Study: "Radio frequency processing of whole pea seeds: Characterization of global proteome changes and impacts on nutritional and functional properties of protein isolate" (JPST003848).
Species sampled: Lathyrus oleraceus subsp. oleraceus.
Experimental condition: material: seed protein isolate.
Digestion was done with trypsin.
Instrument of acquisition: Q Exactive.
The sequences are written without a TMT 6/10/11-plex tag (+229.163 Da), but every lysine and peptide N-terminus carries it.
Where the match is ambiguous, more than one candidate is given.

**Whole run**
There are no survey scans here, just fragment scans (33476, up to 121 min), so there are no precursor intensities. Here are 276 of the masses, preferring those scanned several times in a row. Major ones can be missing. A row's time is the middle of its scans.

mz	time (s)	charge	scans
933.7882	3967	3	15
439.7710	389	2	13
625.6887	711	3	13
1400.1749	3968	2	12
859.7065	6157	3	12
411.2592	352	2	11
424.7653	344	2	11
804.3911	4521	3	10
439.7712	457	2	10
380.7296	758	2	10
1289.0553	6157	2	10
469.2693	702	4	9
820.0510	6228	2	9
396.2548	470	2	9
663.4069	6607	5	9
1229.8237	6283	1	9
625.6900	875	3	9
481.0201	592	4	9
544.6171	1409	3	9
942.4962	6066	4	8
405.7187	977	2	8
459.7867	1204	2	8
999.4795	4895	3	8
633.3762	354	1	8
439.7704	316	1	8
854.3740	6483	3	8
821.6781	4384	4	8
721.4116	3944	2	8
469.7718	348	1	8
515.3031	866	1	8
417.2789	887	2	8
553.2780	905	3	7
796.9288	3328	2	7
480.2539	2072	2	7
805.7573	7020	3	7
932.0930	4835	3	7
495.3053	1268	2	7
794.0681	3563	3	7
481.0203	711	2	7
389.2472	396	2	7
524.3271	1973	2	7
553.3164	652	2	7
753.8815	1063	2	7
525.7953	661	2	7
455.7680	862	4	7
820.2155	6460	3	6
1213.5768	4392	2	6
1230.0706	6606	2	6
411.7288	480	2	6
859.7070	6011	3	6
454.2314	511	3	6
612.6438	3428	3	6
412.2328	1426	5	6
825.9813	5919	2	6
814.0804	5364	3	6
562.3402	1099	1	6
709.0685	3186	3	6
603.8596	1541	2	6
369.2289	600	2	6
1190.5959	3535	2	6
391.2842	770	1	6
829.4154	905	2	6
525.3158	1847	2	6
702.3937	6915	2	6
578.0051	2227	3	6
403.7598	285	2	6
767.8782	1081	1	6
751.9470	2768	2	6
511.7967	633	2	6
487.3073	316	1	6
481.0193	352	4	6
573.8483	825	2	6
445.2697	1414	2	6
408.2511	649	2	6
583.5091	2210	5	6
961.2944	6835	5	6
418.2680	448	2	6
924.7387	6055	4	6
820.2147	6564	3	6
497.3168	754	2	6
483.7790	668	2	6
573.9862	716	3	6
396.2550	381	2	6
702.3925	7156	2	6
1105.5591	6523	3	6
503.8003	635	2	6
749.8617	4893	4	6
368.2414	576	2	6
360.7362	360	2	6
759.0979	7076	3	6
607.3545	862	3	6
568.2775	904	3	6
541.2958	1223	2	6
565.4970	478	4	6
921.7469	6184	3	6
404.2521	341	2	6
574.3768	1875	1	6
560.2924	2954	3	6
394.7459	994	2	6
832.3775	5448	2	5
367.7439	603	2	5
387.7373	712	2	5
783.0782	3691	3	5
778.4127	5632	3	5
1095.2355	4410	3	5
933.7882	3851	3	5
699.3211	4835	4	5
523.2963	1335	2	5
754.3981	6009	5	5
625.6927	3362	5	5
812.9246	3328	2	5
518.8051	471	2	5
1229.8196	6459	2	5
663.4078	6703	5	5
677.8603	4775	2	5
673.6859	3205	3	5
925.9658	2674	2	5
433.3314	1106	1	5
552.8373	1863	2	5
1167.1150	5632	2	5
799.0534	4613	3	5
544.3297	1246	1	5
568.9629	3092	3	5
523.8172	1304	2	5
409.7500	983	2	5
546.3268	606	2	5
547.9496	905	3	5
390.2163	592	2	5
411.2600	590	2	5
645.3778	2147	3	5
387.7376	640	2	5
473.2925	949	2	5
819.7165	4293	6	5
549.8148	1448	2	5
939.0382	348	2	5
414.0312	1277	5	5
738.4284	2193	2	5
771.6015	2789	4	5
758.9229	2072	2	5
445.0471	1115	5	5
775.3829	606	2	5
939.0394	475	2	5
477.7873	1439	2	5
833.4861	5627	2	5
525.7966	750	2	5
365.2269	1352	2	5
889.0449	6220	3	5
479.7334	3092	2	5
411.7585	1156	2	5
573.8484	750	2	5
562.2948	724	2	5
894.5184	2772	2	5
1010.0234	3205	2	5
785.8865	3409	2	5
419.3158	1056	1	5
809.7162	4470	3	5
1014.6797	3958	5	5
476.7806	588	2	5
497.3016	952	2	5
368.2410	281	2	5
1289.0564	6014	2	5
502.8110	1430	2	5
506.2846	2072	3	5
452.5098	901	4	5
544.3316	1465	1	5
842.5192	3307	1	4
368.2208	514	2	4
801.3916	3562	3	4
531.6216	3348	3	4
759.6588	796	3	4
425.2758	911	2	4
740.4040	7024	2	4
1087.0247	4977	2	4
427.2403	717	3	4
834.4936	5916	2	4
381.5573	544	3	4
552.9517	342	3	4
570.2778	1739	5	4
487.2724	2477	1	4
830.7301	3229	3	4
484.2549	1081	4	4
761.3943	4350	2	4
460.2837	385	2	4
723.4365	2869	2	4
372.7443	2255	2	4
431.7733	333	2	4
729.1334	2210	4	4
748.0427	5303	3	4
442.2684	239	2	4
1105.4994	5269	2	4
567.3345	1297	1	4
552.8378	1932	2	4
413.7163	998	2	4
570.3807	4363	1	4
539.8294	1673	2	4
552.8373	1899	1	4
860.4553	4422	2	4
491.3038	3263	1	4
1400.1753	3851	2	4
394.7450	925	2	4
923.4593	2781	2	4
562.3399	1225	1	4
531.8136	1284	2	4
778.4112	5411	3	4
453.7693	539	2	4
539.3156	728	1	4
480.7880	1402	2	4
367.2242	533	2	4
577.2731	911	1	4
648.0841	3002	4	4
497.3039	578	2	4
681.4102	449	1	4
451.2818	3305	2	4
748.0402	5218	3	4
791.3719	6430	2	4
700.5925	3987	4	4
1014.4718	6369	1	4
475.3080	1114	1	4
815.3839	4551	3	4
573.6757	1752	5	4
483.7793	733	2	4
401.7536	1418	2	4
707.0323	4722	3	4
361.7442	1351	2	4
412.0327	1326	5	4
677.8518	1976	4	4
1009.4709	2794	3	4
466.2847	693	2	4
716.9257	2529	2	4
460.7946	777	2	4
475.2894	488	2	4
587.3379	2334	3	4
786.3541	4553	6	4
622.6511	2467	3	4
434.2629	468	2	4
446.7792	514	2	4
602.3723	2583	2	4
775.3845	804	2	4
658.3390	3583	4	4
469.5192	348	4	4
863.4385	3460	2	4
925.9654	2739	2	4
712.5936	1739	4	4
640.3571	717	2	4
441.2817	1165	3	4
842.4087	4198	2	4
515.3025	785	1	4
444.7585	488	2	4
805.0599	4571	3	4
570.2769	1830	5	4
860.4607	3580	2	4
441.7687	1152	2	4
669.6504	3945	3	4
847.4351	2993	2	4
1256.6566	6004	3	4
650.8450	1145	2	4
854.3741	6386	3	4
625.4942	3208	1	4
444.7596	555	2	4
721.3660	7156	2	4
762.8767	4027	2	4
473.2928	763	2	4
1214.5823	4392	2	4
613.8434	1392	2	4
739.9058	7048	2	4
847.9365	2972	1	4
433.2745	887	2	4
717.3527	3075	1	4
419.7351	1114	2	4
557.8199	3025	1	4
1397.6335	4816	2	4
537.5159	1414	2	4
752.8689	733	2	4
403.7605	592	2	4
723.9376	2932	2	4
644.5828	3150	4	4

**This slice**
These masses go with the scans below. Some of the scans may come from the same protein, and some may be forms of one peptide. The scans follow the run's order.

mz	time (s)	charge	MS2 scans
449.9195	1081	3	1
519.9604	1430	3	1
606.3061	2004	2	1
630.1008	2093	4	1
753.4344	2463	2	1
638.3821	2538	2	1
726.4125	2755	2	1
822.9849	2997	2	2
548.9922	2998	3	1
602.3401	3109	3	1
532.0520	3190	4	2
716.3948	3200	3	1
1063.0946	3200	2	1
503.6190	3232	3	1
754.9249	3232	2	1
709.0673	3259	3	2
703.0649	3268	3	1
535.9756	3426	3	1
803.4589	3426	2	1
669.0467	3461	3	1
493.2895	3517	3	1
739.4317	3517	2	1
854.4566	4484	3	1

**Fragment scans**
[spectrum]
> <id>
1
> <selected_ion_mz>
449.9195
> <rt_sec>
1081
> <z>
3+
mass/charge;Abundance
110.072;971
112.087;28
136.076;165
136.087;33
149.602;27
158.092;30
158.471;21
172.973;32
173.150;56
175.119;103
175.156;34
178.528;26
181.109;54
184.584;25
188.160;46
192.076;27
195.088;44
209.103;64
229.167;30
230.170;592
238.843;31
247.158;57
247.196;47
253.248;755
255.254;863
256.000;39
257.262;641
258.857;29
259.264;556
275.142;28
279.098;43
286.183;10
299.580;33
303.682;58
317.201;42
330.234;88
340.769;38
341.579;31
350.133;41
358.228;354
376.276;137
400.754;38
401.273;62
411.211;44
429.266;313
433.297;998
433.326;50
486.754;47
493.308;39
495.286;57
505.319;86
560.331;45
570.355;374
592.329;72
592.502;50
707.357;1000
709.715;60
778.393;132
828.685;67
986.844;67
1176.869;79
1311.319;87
Candidates:
  QAYDAHGK (confident, 99%)
From: Chaperone protein dnaJ 10 (KIW84_046516, A0A9D5AVN3)
Annotated peaks: 707.357 is b4, 433.297 is y2, 110.072 is imm H, 230.170 is whole tag, 570.355 is y3, 358.228 is b1, 429.266 is b2, 136.076 is imm Y, 376.276 is y1, 778.393 is b5, 330.234 is a1, 592.329 is b3, 209.103 is int(AH), 401.273 is a2, 181.109 is int(AH-28), 486.754 is y7-18(2+), 195.088 is int(HG), 279.098 is int(YD), 350.133 is int(AYD)

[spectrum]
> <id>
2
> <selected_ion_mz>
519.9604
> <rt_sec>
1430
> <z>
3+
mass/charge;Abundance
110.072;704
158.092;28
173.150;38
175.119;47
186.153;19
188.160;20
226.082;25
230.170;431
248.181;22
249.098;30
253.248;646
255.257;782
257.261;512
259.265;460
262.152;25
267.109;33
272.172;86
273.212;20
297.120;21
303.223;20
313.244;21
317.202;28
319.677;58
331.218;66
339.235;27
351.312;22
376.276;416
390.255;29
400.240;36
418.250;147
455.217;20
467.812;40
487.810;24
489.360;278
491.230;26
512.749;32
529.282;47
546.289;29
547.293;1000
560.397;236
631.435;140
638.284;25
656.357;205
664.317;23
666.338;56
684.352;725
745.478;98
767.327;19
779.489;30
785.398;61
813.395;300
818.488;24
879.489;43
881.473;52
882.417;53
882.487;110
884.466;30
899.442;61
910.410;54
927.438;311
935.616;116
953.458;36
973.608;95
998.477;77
Candidates:
  TSEHENAALK (confident, 99%)
From: Uncharacterized protein (KIW84_074098, A0A9D4VSV0)
Annotated peaks: 547.293 is b3, 684.352 is b4, 110.072 is imm H, 230.170 is whole tag, 376.276 is y1, 927.438 is b6, 813.395 is b5, 489.360 is y2, 560.397 is y3, 656.357 is a4, 418.250 is b2, 631.435 is y4, 745.478 is y5, 998.477 is b7, 331.218 is b1, 785.398 is a5, 899.442 is a6, 666.338 is b4-18, 910.410 is b6-17, 529.282 is b3-18, 400.240 is b2-18, 267.109 is int(EH), 249.098 is int(EH-18), 390.255 is a2, 491.230 is b7-17(2+), 303.223 is a1, 455.217 is b6-18(2+)

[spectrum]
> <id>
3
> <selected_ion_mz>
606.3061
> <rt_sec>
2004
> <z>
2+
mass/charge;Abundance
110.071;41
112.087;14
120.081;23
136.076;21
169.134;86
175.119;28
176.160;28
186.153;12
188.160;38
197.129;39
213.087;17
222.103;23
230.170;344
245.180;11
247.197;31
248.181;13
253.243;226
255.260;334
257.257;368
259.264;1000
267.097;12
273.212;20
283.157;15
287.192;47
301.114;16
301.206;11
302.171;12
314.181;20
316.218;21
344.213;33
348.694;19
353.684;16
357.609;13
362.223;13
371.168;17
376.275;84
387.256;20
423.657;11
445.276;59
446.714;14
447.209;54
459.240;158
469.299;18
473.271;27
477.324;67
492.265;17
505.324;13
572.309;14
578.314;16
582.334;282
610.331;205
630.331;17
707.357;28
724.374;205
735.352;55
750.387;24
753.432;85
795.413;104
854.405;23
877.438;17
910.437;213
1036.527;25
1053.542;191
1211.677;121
Candidates:
  GWHNADPVS (leaning, 65%)
  anything else (doubtful, 35%)
From: CHORD domain-containing protein (KIW84_065510, A0A9D4WD66), if the peptide is right
Annotated peaks: 230.170 is whole tag, 582.334 is a3, 910.437 is b6, 610.331 is b3, 724.374 is b4, 795.413 is b5, 445.276 is a2, 447.209 is b6-17(2+), 287.192 is b1, 110.071 is imm H, 473.271 is b2, 301.114 is int(NAD), 353.684 is b4-18(2+), 446.714 is b6-18(2+), 302.171 is y3

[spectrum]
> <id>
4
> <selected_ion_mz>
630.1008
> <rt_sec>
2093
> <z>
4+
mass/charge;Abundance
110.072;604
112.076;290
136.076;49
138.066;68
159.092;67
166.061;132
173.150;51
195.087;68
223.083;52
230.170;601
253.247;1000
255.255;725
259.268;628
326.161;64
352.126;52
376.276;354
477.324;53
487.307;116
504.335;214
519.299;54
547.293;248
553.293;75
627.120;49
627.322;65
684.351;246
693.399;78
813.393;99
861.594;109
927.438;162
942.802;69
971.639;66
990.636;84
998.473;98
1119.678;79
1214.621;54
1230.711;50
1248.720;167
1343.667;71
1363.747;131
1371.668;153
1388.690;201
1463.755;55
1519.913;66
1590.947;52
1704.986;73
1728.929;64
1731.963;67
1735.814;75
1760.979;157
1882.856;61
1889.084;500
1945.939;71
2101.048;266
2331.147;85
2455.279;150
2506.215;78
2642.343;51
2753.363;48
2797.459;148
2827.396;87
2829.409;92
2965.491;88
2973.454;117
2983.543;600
Relative to scan 2, this peptide measures about 959.51 Da heavier. Recurring here: scan 2's b3, b4, b5, b6, b7 and y1. Shifted by that mass: scan 2's y3 to 1519.913 (y10 here), y4 to 1590.947 (y11 here), y5 to 1704.986 (y12 here).
Candidates:
  TSEHENAALKGEVSETK (confident, 99%)
From: Uncharacterized protein (KIW84_074098, A0A9D4VSV0)
Annotated peaks: 110.072 is imm H, 230.170 is whole tag, 376.276 is y1, 547.293 is b3, 684.351 is b4, 927.438 is b6, 813.393 is b5, 998.473 is b7, 693.399 is y4, 1704.986 is y12, 1519.913 is y10, 519.299 is a3, 477.324 is y2, 1590.947 is y11

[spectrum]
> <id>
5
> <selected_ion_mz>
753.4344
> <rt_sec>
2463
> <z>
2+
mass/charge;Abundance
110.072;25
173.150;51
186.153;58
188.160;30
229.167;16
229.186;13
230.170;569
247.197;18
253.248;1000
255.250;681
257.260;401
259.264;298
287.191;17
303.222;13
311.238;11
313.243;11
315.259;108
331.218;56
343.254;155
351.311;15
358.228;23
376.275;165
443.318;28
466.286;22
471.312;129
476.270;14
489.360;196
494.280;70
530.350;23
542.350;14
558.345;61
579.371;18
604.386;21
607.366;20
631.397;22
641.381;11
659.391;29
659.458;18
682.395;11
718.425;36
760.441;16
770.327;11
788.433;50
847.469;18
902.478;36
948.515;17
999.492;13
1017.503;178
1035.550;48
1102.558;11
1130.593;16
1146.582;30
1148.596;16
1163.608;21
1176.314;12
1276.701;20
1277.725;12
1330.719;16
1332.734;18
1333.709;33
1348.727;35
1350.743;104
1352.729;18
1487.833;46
Candidates:
  LQSTENDLK (confident, 99%)
From: Uncharacterized protein (KIW84_074098, A0A9D4VSV0)
Annotated peaks: 230.170 is whole tag, 489.360 is y2, 1017.503 is b7, 376.275 is y1, 343.254 is b1, 471.312 is b2, 315.259 is a1, 558.345 is b3, 788.433 is b5, 1035.550 is y7, 718.425 is y4, 902.478 is b6, 1146.582 is y8-17, 659.391 is b4, 443.318 is a2, 530.350 is a3, 631.397 is a4, 604.386 is y3, 1163.608 is y8, 847.469 is y5, 948.515 is y6, 1130.593 is b8, 760.441 is a5, 999.492 is b7-18, 641.381 is b4-18

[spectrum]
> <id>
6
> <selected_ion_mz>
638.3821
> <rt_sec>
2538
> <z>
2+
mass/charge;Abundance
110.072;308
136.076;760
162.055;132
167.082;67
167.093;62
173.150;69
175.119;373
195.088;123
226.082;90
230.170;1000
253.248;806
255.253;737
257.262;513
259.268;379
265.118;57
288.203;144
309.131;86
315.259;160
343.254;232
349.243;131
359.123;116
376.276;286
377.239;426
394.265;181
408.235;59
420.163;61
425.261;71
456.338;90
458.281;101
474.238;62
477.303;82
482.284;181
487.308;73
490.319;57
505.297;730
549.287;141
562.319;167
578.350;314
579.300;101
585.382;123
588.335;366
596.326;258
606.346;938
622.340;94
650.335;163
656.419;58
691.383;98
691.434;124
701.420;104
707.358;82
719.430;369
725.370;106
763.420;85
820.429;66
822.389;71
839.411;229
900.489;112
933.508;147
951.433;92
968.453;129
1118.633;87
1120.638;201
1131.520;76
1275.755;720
Candidates:
  IIEAEDK (fairly confident, 90%)
From: Uncharacterized protein (KIW84_074098, A0A9D4VSV0)
Annotated peaks: 230.170 is whole tag, 1275.755 is prec, 376.276 is y1, 343.254 is b1, 315.259 is a1, 933.508 is y6, 585.382 is b3, 900.489 is b6, 691.383 is y4, 456.338 is b2, 820.429 is y5, 656.419 is b4

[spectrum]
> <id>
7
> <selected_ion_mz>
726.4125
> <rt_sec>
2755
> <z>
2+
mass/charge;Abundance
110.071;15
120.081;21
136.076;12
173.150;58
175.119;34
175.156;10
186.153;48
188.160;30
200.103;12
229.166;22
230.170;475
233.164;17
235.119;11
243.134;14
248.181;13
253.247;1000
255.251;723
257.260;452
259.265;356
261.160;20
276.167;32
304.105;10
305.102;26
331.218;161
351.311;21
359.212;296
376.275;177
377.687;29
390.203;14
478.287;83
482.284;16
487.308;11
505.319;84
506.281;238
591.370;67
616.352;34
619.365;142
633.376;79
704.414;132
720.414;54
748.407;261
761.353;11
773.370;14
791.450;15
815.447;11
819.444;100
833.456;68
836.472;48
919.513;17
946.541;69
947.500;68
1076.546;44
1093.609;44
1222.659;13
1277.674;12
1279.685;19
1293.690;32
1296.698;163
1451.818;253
Candidates:
  EFLEAQEK (confident, 99%)
From: Uncharacterized protein (KIW84_074098, A0A9D4VSV0)
Annotated peaks: 230.170 is whole tag, 359.212 is b1, 748.407 is b4, 1451.818 is prec, 506.281 is b2, 376.275 is y1, 331.218 is a1, 619.365 is b3, 704.414 is y4, 819.444 is b5, 505.319 is y2, 478.287 is a2, 633.376 is y3, 946.541 is y6, 833.456 is y5, 947.500 is b6, 591.370 is a3, 720.414 is a4, 1093.609 is y7, 1076.546 is b7, 616.352 is y3-17, 120.081 is imm F, 919.513 is a6, 791.450 is a5, 390.203 is int(FLE), 487.308 is y2-18, 815.447 is y5-18

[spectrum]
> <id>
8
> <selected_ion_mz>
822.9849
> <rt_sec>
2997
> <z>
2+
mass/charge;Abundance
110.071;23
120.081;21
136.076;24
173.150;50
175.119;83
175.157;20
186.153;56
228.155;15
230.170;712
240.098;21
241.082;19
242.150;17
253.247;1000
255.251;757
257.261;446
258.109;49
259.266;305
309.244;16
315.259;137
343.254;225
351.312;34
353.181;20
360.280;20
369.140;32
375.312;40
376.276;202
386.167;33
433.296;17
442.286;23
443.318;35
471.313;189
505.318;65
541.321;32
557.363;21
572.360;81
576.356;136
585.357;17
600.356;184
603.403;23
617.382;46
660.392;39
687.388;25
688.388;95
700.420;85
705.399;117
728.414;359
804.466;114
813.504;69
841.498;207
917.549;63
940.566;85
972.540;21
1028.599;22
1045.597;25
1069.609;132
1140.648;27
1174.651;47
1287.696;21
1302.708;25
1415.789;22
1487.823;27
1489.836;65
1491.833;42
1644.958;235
Candidates:
  LQEQIVEAEK (confident, 99%)
From: Uncharacterized protein (KIW84_074098, A0A9D4VSV0)
Annotated peaks: 230.170 is whole tag, 728.414 is b4, 1644.958 is prec, 343.254 is b1, 841.498 is b5, 376.276 is y1, 471.313 is b2, 600.356 is b3, 315.259 is a1, 576.356 is y3, 1069.609 is b7, 705.399 is y4, 804.466 is y5, 700.420 is a4, 940.566 is b6, 572.360 is a3, 813.504 is a5, 505.318 is y2, 917.549 is y6, 1174.651 is y8, 443.318 is a2, 386.167 is int(QEQ), 1140.648 is b8, 687.388 is y4-18, 1302.708 is y9

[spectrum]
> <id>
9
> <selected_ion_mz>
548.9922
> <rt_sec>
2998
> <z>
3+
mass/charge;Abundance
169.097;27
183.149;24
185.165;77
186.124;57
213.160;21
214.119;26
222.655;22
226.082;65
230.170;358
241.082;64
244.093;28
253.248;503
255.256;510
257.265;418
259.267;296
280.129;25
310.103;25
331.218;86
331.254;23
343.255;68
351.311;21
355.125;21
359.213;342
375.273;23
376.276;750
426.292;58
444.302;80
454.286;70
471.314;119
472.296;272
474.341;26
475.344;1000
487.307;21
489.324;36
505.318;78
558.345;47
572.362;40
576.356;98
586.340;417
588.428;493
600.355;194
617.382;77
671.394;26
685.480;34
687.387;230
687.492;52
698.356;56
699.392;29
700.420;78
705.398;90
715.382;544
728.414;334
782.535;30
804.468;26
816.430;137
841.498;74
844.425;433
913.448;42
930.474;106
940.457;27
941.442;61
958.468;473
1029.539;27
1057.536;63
Same neutral mass as scan 8, at another charge and at about the same time. Shared peaks include scan 8's b3, b4, b5, y1, y2, y3, y4 and y5.
Candidates:
  LQEQIVEAEK (confident, 99%)
From: Uncharacterized protein (KIW84_074098, A0A9D4VSV0)
Annotated peaks: 376.276 is y1, 230.170 is whole tag, 728.414 is b4, 687.387 is y4-18, 600.355 is b3, 471.314 is b2, 576.356 is y3, 705.398 is y4, 700.420 is a4, 505.318 is y2, 841.498 is b5, 454.286 is b2-17, 343.255 is b1, 558.345 is y3-18, 572.362 is a3, 804.468 is y5, 487.307 is y2-18

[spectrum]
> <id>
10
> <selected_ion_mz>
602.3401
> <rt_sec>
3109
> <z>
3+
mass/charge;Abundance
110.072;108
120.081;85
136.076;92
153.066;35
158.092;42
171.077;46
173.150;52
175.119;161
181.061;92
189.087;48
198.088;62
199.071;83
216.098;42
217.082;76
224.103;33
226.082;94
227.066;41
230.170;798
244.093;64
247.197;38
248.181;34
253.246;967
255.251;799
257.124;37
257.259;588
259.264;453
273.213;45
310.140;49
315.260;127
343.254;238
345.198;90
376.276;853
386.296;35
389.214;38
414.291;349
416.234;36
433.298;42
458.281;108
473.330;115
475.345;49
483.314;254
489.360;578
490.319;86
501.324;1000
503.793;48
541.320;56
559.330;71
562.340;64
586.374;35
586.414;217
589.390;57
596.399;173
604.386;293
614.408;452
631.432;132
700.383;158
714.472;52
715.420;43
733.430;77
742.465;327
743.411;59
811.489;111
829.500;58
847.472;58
Candidates:
  LASLQSENEDLK (confident, 99%)
From: Uncharacterized protein (KIW84_074098, A0A9D4VSV0)
Annotated peaks: 501.324 is b3, 376.276 is y1, 230.170 is whole tag, 489.360 is y2, 614.408 is b4, 414.291 is b2, 742.465 is b5, 604.386 is y3, 483.314 is b3-18, 343.254 is b1, 586.414 is a4, 596.399 is b4-18, 315.260 is a1, 473.330 is a3, 811.489 is b6-18, 226.082 is int(EN-18), 199.071 is int(SE-18), 733.430 is y4, 217.082 is int(SE), 244.093 is int(EN), 198.088 is int(QS-18), 829.500 is b6, 847.472 is y5, 714.472 is a5, 189.087 is int(SE-28), 715.420 is y4-18, 216.098 is int(QS), 586.374 is y3-18, 386.296 is a2

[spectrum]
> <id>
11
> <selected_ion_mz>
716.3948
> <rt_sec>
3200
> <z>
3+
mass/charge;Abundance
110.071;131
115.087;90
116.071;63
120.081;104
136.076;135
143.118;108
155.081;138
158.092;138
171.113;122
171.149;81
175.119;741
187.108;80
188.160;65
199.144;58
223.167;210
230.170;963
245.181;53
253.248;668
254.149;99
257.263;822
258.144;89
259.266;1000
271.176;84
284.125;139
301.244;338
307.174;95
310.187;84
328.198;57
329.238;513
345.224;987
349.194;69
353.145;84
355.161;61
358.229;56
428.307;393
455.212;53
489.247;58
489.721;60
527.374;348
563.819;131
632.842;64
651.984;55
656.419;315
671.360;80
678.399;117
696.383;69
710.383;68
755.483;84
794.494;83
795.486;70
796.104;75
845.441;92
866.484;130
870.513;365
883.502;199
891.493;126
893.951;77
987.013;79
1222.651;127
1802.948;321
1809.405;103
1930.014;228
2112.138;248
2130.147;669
Candidates:
  VVVEVDESRPGVVADGLR plus a sodium ion in place of a proton (+21.982 Da), site not determined (fairly confident, 90%)
From: Late embryogenesis abundant protein ECP63-like domain-containing protein (KIW84_031478, A0A9D4XRX4)
Annotated peaks: 345.224 is y3, 230.170 is whole tag, 175.119 is y1, 329.238 is b1, 428.307 is b2, 870.513 is b6, 527.374 is b3, 301.244 is a1, 1802.948 is b15, 656.419 is b4, 883.502 is y9, 158.092 is y1-17, 155.081 is int(PG), 563.819 is y11(2+), 171.113 is int(VA), 143.118 is int(VA-28), 254.149 is int(PGV), 755.483 is b5, 271.176 is y2-17, 171.149 is int(VV-28), 710.383 is prec-18(3+), 632.842 is b9(2+), 199.144 is int(VV), 328.198 is y3-17

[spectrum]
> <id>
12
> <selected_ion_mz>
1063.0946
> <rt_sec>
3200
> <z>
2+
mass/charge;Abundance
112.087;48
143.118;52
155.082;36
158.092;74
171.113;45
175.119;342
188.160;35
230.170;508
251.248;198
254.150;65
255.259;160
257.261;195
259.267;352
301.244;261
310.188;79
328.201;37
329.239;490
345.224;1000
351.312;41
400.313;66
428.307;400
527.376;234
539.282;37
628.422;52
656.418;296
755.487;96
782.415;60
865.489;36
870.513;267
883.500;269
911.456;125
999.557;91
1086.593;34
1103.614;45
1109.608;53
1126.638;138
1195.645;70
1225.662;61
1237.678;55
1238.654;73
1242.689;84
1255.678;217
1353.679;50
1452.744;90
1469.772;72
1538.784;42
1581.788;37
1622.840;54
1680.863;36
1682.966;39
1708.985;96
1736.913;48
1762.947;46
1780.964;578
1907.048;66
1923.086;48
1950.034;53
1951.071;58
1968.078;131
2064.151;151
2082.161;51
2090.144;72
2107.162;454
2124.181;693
Against scan 11, this peptide measures about 21.99 Da lighter. Recurring here: that scan's b2, b3, b4, b5, b6, y1, y3 and y9. Moved by the same mass: scan 11's b15 to 1780.964.
Candidates:
  VVVEVDESRPGVVADGLR (confident, 99%)
From: Late embryogenesis abundant protein ECP63-like domain-containing protein (KIW84_031478, A0A9D4XRX4)
Annotated peaks: 345.224 is y3, 1780.964 is b15, 230.170 is whole tag, 329.239 is b1, 428.307 is b2, 175.119 is y1, 656.418 is b4, 883.500 is y9, 870.513 is b6, 301.244 is a1, 527.376 is b3, 1255.678 is y12, 1126.638 is y11, 755.487 is b5, 999.557 is b7, 1452.744 is y14-17, 1242.689 is b9, 158.092 is y1-17, 1238.654 is y12-17, 1469.772 is y14, 400.313 is a2, 254.150 is int(PGV), 1225.662 is b9-17, 1951.071 is b17, 1109.608 is y11-17, 628.422 is a4, 143.118 is int(VA-28), 1353.679 is y13-17, 1923.086 is a17, 112.087 is imm R-17, 1762.947 is b15-18, 171.113 is int(VA), 1581.788 is y15-17, 539.282 is int(PGVVAD), 328.201 is y3-17, 1680.863 is y16-17, 155.082 is int(PG), 865.489 is y9-18, 1086.593 is b8

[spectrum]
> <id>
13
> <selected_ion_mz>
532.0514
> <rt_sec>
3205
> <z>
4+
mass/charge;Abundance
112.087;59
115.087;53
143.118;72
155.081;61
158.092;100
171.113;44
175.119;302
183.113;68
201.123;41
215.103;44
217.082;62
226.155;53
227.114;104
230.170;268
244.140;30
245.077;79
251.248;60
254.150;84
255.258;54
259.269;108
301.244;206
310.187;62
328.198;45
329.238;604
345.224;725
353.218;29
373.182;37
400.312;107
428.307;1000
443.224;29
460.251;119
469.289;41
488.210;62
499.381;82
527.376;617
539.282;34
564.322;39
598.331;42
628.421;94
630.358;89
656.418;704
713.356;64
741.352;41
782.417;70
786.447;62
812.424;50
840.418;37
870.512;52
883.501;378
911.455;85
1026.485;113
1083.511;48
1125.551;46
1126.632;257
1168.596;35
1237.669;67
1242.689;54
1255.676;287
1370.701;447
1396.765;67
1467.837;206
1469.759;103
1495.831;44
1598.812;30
Same neutral mass as scan 12, at another charge and at about the same time. Recurring here: that scan's b6, b9, y1, y3, y9, y11, y12 and y14.
Candidates:
  VVVEVDESRPGVVADGLR (confident, 99%)
From: Late embryogenesis abundant protein ECP63-like domain-containing protein (KIW84_031478, A0A9D4XRX4)
Annotated peaks: 428.307 is b2, 345.224 is y3, 656.418 is b4, 527.376 is b3, 329.238 is b1, 1370.701 is y13, 883.501 is y9, 175.119 is y1, 1255.676 is y12, 230.170 is whole tag, 1126.632 is y11, 301.244 is a1, 1467.837 is a12, 460.251 is y4, 400.312 is a2, 1469.759 is y14, 158.092 is y1-17, 628.421 is a4, 630.358 is y6, 254.150 is int(PGV), 499.381 is a3, 245.077 is int(DE), 143.118 is int(VA-28), 1237.669 is y12-18, 1396.765 is b11, 217.082 is int(ES), 786.447 is y8, 488.210 is int(DESR), 155.081 is int(PG), 112.087 is imm R-17, 1242.689 is b9, 870.512 is b6, 328.198 is y3-17, 171.113 is int(VA), 215.103 is int(VD), 1495.831 is b12, 373.182 is int(ESR), 539.282 is int(PGVVAD), 1598.812 is y15, 244.140 is int(SR), 443.224 is y4-17, 353.218 is int(PGVV)

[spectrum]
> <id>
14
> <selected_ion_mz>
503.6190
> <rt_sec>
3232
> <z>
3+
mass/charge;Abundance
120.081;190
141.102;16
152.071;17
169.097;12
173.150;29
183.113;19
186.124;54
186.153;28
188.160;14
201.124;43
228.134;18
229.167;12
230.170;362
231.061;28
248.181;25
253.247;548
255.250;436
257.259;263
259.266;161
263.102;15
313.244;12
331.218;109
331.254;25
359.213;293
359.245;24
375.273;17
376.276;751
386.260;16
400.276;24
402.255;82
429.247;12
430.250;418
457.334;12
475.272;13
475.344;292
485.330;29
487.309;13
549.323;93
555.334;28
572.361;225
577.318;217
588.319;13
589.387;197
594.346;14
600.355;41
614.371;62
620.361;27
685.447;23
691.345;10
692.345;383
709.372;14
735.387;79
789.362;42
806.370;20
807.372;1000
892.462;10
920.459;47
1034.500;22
Candidates:
  EAFDDLNVK (confident, 99%)
From: Uncharacterized protein (KIW84_074098, A0A9D4VSV0)
Annotated peaks: 807.372 is b5, 376.276 is y1, 430.250 is b2, 692.345 is b4, 230.170 is whole tag, 359.213 is b1, 475.344 is y2, 572.361 is y3-17, 577.318 is b3, 589.387 is y3, 120.081 is imm F, 331.218 is a1, 549.323 is a3, 402.255 is a2, 920.459 is b6, 789.362 is b5-18, 231.061 is int(DD), 359.245 is y1-17, 685.447 is y4-17, 1034.500 is b7, 228.134 is int(LN), 263.102 is int(FD), 457.334 is y2-18, 892.462 is a6

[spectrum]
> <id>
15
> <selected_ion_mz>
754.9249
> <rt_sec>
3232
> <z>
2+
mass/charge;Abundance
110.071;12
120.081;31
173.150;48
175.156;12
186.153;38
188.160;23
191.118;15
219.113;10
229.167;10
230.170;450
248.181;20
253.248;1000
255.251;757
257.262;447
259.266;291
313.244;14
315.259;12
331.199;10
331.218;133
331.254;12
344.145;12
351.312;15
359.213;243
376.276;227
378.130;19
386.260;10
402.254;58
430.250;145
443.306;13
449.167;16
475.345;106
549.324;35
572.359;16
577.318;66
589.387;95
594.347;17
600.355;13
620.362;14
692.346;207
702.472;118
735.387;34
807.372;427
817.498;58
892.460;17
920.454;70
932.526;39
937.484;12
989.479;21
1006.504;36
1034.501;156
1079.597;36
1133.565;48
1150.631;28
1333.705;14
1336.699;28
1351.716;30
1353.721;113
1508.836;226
The same neutral mass as scan 14, at another charge and at about the same time. The peaks in common include that scan's b3, b4, b5, b6, b7, y1, y2 and y3.
Candidates:
  EAFDDLNVK (confident, 99%)
From: Uncharacterized protein (KIW84_074098, A0A9D4VSV0)
Annotated peaks: 230.170 is whole tag, 807.372 is b5, 359.213 is b1, 376.276 is y1, 1508.836 is prec, 692.346 is b4, 1034.501 is b7, 430.250 is b2, 331.218 is a1, 702.472 is y4, 475.345 is y2, 589.387 is y3, 920.454 is b6, 577.318 is b3, 402.254 is a2, 817.498 is y5, 1133.565 is b8, 932.526 is y6, 1079.597 is y7, 1006.504 is a7, 549.324 is a3, 120.081 is imm F, 1150.631 is y8, 378.130 is int(FDD), 892.460 is a6, 572.359 is y3-17, 449.167 is int(AFDD), 344.145 is int(DDL)

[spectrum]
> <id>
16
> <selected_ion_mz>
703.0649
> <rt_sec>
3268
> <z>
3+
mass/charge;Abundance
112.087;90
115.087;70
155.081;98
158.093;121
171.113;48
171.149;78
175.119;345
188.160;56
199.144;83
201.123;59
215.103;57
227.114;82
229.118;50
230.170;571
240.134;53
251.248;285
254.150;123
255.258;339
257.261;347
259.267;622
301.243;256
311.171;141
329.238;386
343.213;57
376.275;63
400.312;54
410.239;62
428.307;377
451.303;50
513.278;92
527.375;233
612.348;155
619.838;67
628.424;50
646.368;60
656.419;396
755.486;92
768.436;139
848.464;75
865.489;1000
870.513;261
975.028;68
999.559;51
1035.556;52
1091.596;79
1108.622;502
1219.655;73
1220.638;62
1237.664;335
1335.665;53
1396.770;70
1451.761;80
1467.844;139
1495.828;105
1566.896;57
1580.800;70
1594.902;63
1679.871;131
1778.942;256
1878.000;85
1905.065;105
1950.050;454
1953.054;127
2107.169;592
Relative to scan 12, this peptide measures about 18.00 Da lighter. Shared peaks include that scan's b1, b2, b3, b4, b5, b6, b7 and y1. Moved by the same mass: that scan's y9 to 865.489, y11 to 1108.622, y12 to 1237.664, y14 to 1451.761.
Candidates:
  VVVEVDESRPGVVAD(-h2o)GLR (fairly confident, 85%)
  anything else (doubtful, 15%)
From: Late embryogenesis abundant protein ECP63-like domain-containing protein (KIW84_031478, A0A9D4XRX4)
Annotated peaks: 865.489 is y9, 2107.169 is prec, 230.170 is whole tag, 1108.622 is y11, 656.419 is b4, 329.238 is b1, 428.307 is b2, 175.119 is y1, 1237.664 is y12, 870.513 is b6, 301.243 is a1, 1778.942 is y17, 527.375 is b3, 612.348 is y6, 1467.844 is a12, 768.436 is y8, 1679.871 is y16, 254.150 is int(PGV), 158.093 is y1-17, 1495.828 is b12, 155.081 is int(PG), 513.278 is y5, 755.486 is b5, 112.087 is imm R-17, 199.144 is int(VV), 1451.761 is y14, 1091.596 is y11-17, 171.149 is int(VV-28), 848.464 is y9-17, 1219.655 is y12-18, 1580.800 is y15, 1396.770 is b11, 1594.902 is b13, 1220.638 is y12-17, 201.123 is int(VE-28), 215.103 is int(VD), 1566.896 is a13, 400.312 is a2, 1335.665 is y13-17, 999.559 is b7, 229.118 is int(VE), 628.424 is a4, 171.113 is int(VA)

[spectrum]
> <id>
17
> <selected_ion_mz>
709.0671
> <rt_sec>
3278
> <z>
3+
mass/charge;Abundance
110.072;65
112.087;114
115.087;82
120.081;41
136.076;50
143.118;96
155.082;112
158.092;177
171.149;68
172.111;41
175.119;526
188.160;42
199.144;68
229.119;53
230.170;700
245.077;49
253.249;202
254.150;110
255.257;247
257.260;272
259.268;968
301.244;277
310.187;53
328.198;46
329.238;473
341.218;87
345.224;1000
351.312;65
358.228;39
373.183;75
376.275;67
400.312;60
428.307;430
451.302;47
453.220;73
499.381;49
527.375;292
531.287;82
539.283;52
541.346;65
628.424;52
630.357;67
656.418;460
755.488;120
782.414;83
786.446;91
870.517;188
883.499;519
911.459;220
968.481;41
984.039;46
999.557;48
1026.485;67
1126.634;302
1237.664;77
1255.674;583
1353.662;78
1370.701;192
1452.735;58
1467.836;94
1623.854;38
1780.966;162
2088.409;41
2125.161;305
The same neutral mass as scan 13, in a different charge state. Recurring here: that scan's y1, y3, y6, y8, y9, y11, y12 and y13.
Candidates:
  VVVEVDESRPGVVADGLR (confident, 99%)
From: Late embryogenesis abundant protein ECP63-like domain-containing protein (KIW84_031478, A0A9D4XRX4)
Annotated peaks: 345.224 is y3, 230.170 is whole tag, 1255.674 is y12, 175.119 is y1, 883.499 is y9, 329.238 is b1, 656.418 is b4, 428.307 is b2, 1126.634 is y11, 527.375 is b3, 301.244 is a1, 1370.701 is y13, 870.517 is b6, 158.092 is y1-17, 1780.966 is b15, 755.488 is b5, 112.087 is imm R-17, 155.082 is int(PG), 254.150 is int(PGV), 786.446 is y8, 531.287 is y5, 1237.664 is y12-18, 373.183 is int(ESR), 199.144 is int(VV), 171.149 is int(VV-28), 630.357 is y6, 400.312 is a2, 1452.735 is y14-17, 229.119 is int(VE), 628.424 is a4, 539.283 is int(PGVVAD), 245.077 is int(DE), 499.381 is a3, 999.557 is b7, 328.198 is y3-17

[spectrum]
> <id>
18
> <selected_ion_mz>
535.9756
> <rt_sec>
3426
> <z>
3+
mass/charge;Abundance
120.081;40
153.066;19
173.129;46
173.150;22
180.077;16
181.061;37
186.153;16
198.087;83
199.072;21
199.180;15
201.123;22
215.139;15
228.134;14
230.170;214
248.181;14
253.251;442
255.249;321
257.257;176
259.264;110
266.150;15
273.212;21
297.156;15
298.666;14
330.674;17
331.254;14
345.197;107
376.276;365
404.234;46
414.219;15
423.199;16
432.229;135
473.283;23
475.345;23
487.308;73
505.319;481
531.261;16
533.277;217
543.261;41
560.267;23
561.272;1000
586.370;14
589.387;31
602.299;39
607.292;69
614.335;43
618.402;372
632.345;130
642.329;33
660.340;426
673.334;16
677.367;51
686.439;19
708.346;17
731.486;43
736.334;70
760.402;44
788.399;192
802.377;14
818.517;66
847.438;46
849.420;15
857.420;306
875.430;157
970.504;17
Candidates:
  DSEVQSLLEK (confident, 99%)
From: Uncharacterized protein (KIW84_074098, A0A9D4VSV0)
Annotated peaks: 561.272 is b3, 505.319 is y2, 660.340 is b4, 618.402 is y3, 376.276 is y1, 857.420 is b6-18, 533.277 is a3, 230.170 is whole tag, 788.399 is b5, 875.430 is b6, 432.229 is b2, 632.345 is a4, 345.197 is b1, 487.308 is y2-18, 818.517 is y5, 847.438 is a6, 404.234 is a2, 173.129 is int(SL-28), 760.402 is a5, 731.486 is y4, 543.261 is b3-18, 642.329 is b4-18, 201.123 is int(SL), 970.504 is b7-18, 414.219 is b2-18, 228.134 is int(VQ)

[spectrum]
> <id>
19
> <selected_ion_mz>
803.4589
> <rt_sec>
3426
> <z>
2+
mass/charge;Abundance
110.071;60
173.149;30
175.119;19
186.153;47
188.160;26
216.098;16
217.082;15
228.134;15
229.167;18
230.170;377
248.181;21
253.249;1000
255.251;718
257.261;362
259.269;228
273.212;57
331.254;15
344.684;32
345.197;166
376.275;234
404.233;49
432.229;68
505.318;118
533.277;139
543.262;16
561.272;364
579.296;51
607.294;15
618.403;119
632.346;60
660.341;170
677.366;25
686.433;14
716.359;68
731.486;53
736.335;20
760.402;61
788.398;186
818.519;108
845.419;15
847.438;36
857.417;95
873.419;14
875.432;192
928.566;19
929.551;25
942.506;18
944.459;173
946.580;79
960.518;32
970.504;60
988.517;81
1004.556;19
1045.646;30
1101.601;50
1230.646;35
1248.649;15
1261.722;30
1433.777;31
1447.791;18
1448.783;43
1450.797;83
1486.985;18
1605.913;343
Same neutral mass as scan 18, at another charge and at about the same time. Recurring here: that scan's b4, b5, b6, y1, y2, y3, y4 and y5.
Candidates:
  DSEVQSLLEK (confident, 99%)
From: Uncharacterized protein (KIW84_074098, A0A9D4VSV0)
Annotated peaks: 230.170 is whole tag, 561.272 is b3, 1605.913 is prec, 376.275 is y1, 875.432 is b6, 788.398 is b5, 660.341 is b4, 345.197 is b1, 533.277 is a3, 618.403 is y3, 505.318 is y2, 818.519 is y5, 857.417 is b6-18, 988.517 is b7, 946.580 is y6, 432.229 is b2, 760.402 is a5, 970.504 is b7-18, 632.346 is a4, 731.486 is y4, 1101.601 is b8, 404.233 is a2, 847.438 is a6, 1230.646 is b9, 960.518 is a7, 1261.722 is y9, 1045.646 is y7, 929.551 is y6-17, 928.566 is y6-18, 543.262 is b3-18

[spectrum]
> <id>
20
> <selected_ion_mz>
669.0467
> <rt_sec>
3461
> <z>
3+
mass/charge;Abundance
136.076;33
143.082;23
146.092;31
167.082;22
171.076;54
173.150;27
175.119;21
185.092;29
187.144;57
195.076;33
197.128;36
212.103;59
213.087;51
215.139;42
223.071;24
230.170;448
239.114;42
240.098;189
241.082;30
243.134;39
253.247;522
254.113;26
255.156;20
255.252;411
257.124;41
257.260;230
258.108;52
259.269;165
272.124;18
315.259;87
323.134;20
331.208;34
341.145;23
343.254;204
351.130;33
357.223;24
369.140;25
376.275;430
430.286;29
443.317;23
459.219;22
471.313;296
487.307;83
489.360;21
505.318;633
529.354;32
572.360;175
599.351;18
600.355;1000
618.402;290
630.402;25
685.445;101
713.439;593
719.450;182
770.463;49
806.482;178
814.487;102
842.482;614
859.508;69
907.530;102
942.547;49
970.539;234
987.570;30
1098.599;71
Candidates:
  IQELEQQTSTLEK (confident, 99%)
From: Uncharacterized protein (KIW84_074098, A0A9D4VSV0)
Annotated peaks: 600.355 is b3, 505.318 is y2, 842.482 is b5, 713.439 is b4, 230.170 is whole tag, 376.275 is y1, 471.313 is b2, 618.402 is y3, 970.539 is b6, 343.254 is b1, 240.098 is int(QE-18), 719.450 is y4, 806.482 is y5, 572.360 is a3, 814.487 is a5, 907.530 is y6, 685.445 is a4, 315.259 is a1, 487.307 is y2-18, 1098.599 is b7, 187.144 is int(TL-28), 258.108 is int(QE), 942.547 is a6, 215.139 is int(TL), 257.124 is int(QQ), 243.134 is int(EL), 197.128 is int(TL-18), 443.317 is a2

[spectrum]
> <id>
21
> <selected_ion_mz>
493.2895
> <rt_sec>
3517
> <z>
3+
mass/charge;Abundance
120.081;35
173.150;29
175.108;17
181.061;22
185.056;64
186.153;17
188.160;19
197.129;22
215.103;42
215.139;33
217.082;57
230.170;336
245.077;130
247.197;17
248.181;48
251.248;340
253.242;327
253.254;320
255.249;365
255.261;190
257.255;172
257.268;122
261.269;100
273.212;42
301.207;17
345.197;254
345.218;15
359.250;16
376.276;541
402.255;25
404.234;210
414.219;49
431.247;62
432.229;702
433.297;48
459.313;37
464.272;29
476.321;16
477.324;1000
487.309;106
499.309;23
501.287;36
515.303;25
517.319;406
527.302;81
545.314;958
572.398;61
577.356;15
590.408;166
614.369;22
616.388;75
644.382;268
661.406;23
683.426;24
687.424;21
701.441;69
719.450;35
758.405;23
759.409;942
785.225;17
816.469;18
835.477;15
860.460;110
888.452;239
Candidates:
  DSLVDELTK (confident, 99%)
From: Uncharacterized protein (KIW84_074098, A0A9D4VSV0)
Annotated peaks: 477.324 is y2, 545.314 is b3, 759.409 is b5, 432.229 is b2, 376.276 is y1, 517.319 is a3, 230.170 is whole tag, 644.382 is b4, 345.197 is b1, 888.452 is b6, 404.234 is a2, 590.408 is y3, 245.077 is int(DE), 860.460 is a6, 527.302 is b3-18, 616.388 is a4, 701.441 is y4-18, 572.398 is y3-18, 217.082 is int(DE-28), 414.219 is b2-18, 215.103 is int(VD), 459.313 is y2-18, 719.450 is y4, 215.139 is int(LT), 515.303 is y7-17(2+), 197.129 is int(LT-18), 816.469 is y5-18, 359.250 is y1-17

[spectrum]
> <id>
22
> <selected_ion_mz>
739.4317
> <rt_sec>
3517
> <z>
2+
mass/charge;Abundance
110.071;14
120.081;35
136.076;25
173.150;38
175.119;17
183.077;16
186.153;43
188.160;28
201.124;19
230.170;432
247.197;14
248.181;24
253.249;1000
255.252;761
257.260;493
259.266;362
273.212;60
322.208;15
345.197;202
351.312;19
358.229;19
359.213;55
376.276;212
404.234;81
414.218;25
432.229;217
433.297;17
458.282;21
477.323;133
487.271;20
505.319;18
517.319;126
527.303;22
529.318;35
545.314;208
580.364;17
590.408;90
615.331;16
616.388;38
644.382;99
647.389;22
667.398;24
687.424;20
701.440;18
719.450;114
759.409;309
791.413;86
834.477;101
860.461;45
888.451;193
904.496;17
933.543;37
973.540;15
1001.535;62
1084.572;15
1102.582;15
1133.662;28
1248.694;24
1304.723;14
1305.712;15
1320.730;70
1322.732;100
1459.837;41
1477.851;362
The same neutral mass as scan 21, at another charge and at about the same time. Recurring here: scan 21's b3, b4, b5, b6, y1, y2, y3 and y4.
Candidates:
  DSLVDELTK (confident, 99%)
From: Uncharacterized protein (KIW84_074098, A0A9D4VSV0)
Annotated peaks: 230.170 is whole tag, 1477.851 is prec, 759.409 is b5, 432.229 is b2, 376.276 is y1, 545.314 is b3, 345.197 is b1, 888.451 is b6, 477.323 is y2, 517.319 is a3, 719.450 is y4, 834.477 is y5, 644.382 is b4, 590.408 is y3, 404.234 is a2, 1001.535 is b7, 860.461 is a6, 616.388 is a4, 933.543 is y6, 1133.662 is y8, 414.218 is b2-18, 527.303 is b3-18, 701.440 is y4-18, 1102.582 is b8, 973.540 is a7, 1084.572 is b8-18

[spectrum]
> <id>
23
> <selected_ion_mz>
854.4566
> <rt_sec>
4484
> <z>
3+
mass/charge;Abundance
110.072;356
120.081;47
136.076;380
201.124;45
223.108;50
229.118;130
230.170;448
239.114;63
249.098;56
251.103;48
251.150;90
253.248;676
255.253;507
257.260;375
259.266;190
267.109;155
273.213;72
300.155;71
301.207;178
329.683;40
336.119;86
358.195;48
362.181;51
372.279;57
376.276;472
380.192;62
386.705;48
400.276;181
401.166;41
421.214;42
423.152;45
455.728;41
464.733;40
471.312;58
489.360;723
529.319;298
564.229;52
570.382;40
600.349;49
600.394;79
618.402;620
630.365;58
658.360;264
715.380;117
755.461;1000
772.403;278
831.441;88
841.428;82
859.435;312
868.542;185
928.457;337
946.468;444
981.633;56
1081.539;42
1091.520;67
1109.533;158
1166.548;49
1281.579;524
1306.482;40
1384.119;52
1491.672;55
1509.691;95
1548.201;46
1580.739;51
Candidates:
  AVEEGGSSYGDIDALIHELK (confident, 99%)
From: Glycosyltransferase (A0A1U9W136)
Annotated peaks: 755.461 is y4, 489.360 is y2, 618.402 is y3, 1281.579 is b11, 376.276 is y1, 230.170 is whole tag, 946.468 is b8, 136.076 is imm Y, 110.072 is imm H, 928.457 is b8-18, 859.435 is b7, 529.319 is b3, 772.403 is b6, 658.360 is b4, 868.542 is y5, 400.276 is b2, 301.207 is b1, 1109.533 is b9, 267.109 is int(HE), 229.118 is int(VE), 715.380 is b5, 1509.691 is b13, 251.150 is int(IH), 831.441 is a7, 336.119 is int(YGD), 841.428 is b7-18, 600.394 is y3-18, 273.213 is a1, 300.155 is int(IDA), 1091.520 is b9-18, 239.114 is int(HE-28), 380.192 is int(IHE), 630.365 is a4, 372.279 is a2, 249.098 is int(HE-18), 981.633 is y6, 1491.672 is b13-18, 1580.739 is b14, 362.181 is int(IHE-18), 223.108 is int(SY-28), 1166.548 is b10, 251.103 is int(SY), 201.124 is int(VE-28), 423.152 is int(SYGD), 1081.539 is y18(2+), 401.166 is int(GDID)

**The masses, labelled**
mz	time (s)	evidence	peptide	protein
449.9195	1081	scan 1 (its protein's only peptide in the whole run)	QAYDAHGK	Chaperone protein dnaJ 10 (A0A9D5AVN3) (rests on one peptide)
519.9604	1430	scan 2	TSEHENAALK	Uncharacterized protein (A0A9D4VSV0)
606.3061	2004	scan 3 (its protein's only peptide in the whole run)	GWHNADPVS (uncertain)	CHORD domain-containing protein (A0A9D4WD66), if the peptide is right (rests on one peptide)
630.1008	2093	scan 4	TSEHENAALKGEVSETK	Uncharacterized protein (A0A9D4VSV0)
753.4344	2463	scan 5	LQSTENDLK	Uncharacterized protein (A0A9D4VSV0)
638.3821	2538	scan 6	IIEAEDK	Uncharacterized protein (A0A9D4VSV0)
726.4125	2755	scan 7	EFLEAQEK	Uncharacterized protein (A0A9D4VSV0)
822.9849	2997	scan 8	LQEQIVEAEK	Uncharacterized protein (A0A9D4VSV0)
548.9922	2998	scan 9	LQEQIVEAEK	Uncharacterized protein (A0A9D4VSV0)
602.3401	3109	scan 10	LASLQSENEDLK	Uncharacterized protein (A0A9D4VSV0)
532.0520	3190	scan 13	VVVEVDESRPGVVADGLR	Late embryogenesis abundant protein ECP63-like domain-containing protein (A0A9D4XRX4)
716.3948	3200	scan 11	VVVEVDESRPGVVADGLR + a sodium ion in place of a proton (+21.982 Da) (site open)	Late embryogenesis abundant protein ECP63-like domain-containing protein (A0A9D4XRX4)
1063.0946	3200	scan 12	VVVEVDESRPGVVADGLR	Late embryogenesis abundant protein ECP63-like domain-containing protein (A0A9D4XRX4)
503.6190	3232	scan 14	EAFDDLNVK	Uncharacterized protein (A0A9D4VSV0)
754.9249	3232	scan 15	EAFDDLNVK	Uncharacterized protein (A0A9D4VSV0)
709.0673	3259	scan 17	VVVEVDESRPGVVADGLR	Late embryogenesis abundant protein ECP63-like domain-containing protein (A0A9D4XRX4)
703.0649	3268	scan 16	VVVEVDESRPGVVAD(-h2o)GLR	Late embryogenesis abundant protein ECP63-like domain-containing protein (A0A9D4XRX4)
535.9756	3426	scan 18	DSEVQSLLEK	Uncharacterized protein (A0A9D4VSV0)
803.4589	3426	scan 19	DSEVQSLLEK	Uncharacterized protein (A0A9D4VSV0)
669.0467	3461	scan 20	IQELEQQTSTLEK	Uncharacterized protein (A0A9D4VSV0)
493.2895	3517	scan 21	DSLVDELTK	Uncharacterized protein (A0A9D4VSV0)
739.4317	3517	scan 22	DSLVDELTK	Uncharacterized protein (A0A9D4VSV0)
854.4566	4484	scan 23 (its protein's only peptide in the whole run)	AVEEGGSSYGDIDALIHELK	Glycosyltransferase (A0A1U9W136) (rests on one peptide)

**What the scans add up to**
- Scans 2, 4, 5, 6, 7, 8, 9, 10, 14, 15, 18, 19, 20, 21 and 22: 11 peptides of Uncharacterized protein (KIW84_074098, A0A9D4VSV0). These scans cover residues 82-89, 106-122, 142-151, 179-187, 307-315, 639-651, 744-752, 815-824, 853-864 and 867-873 of its 1360 residues.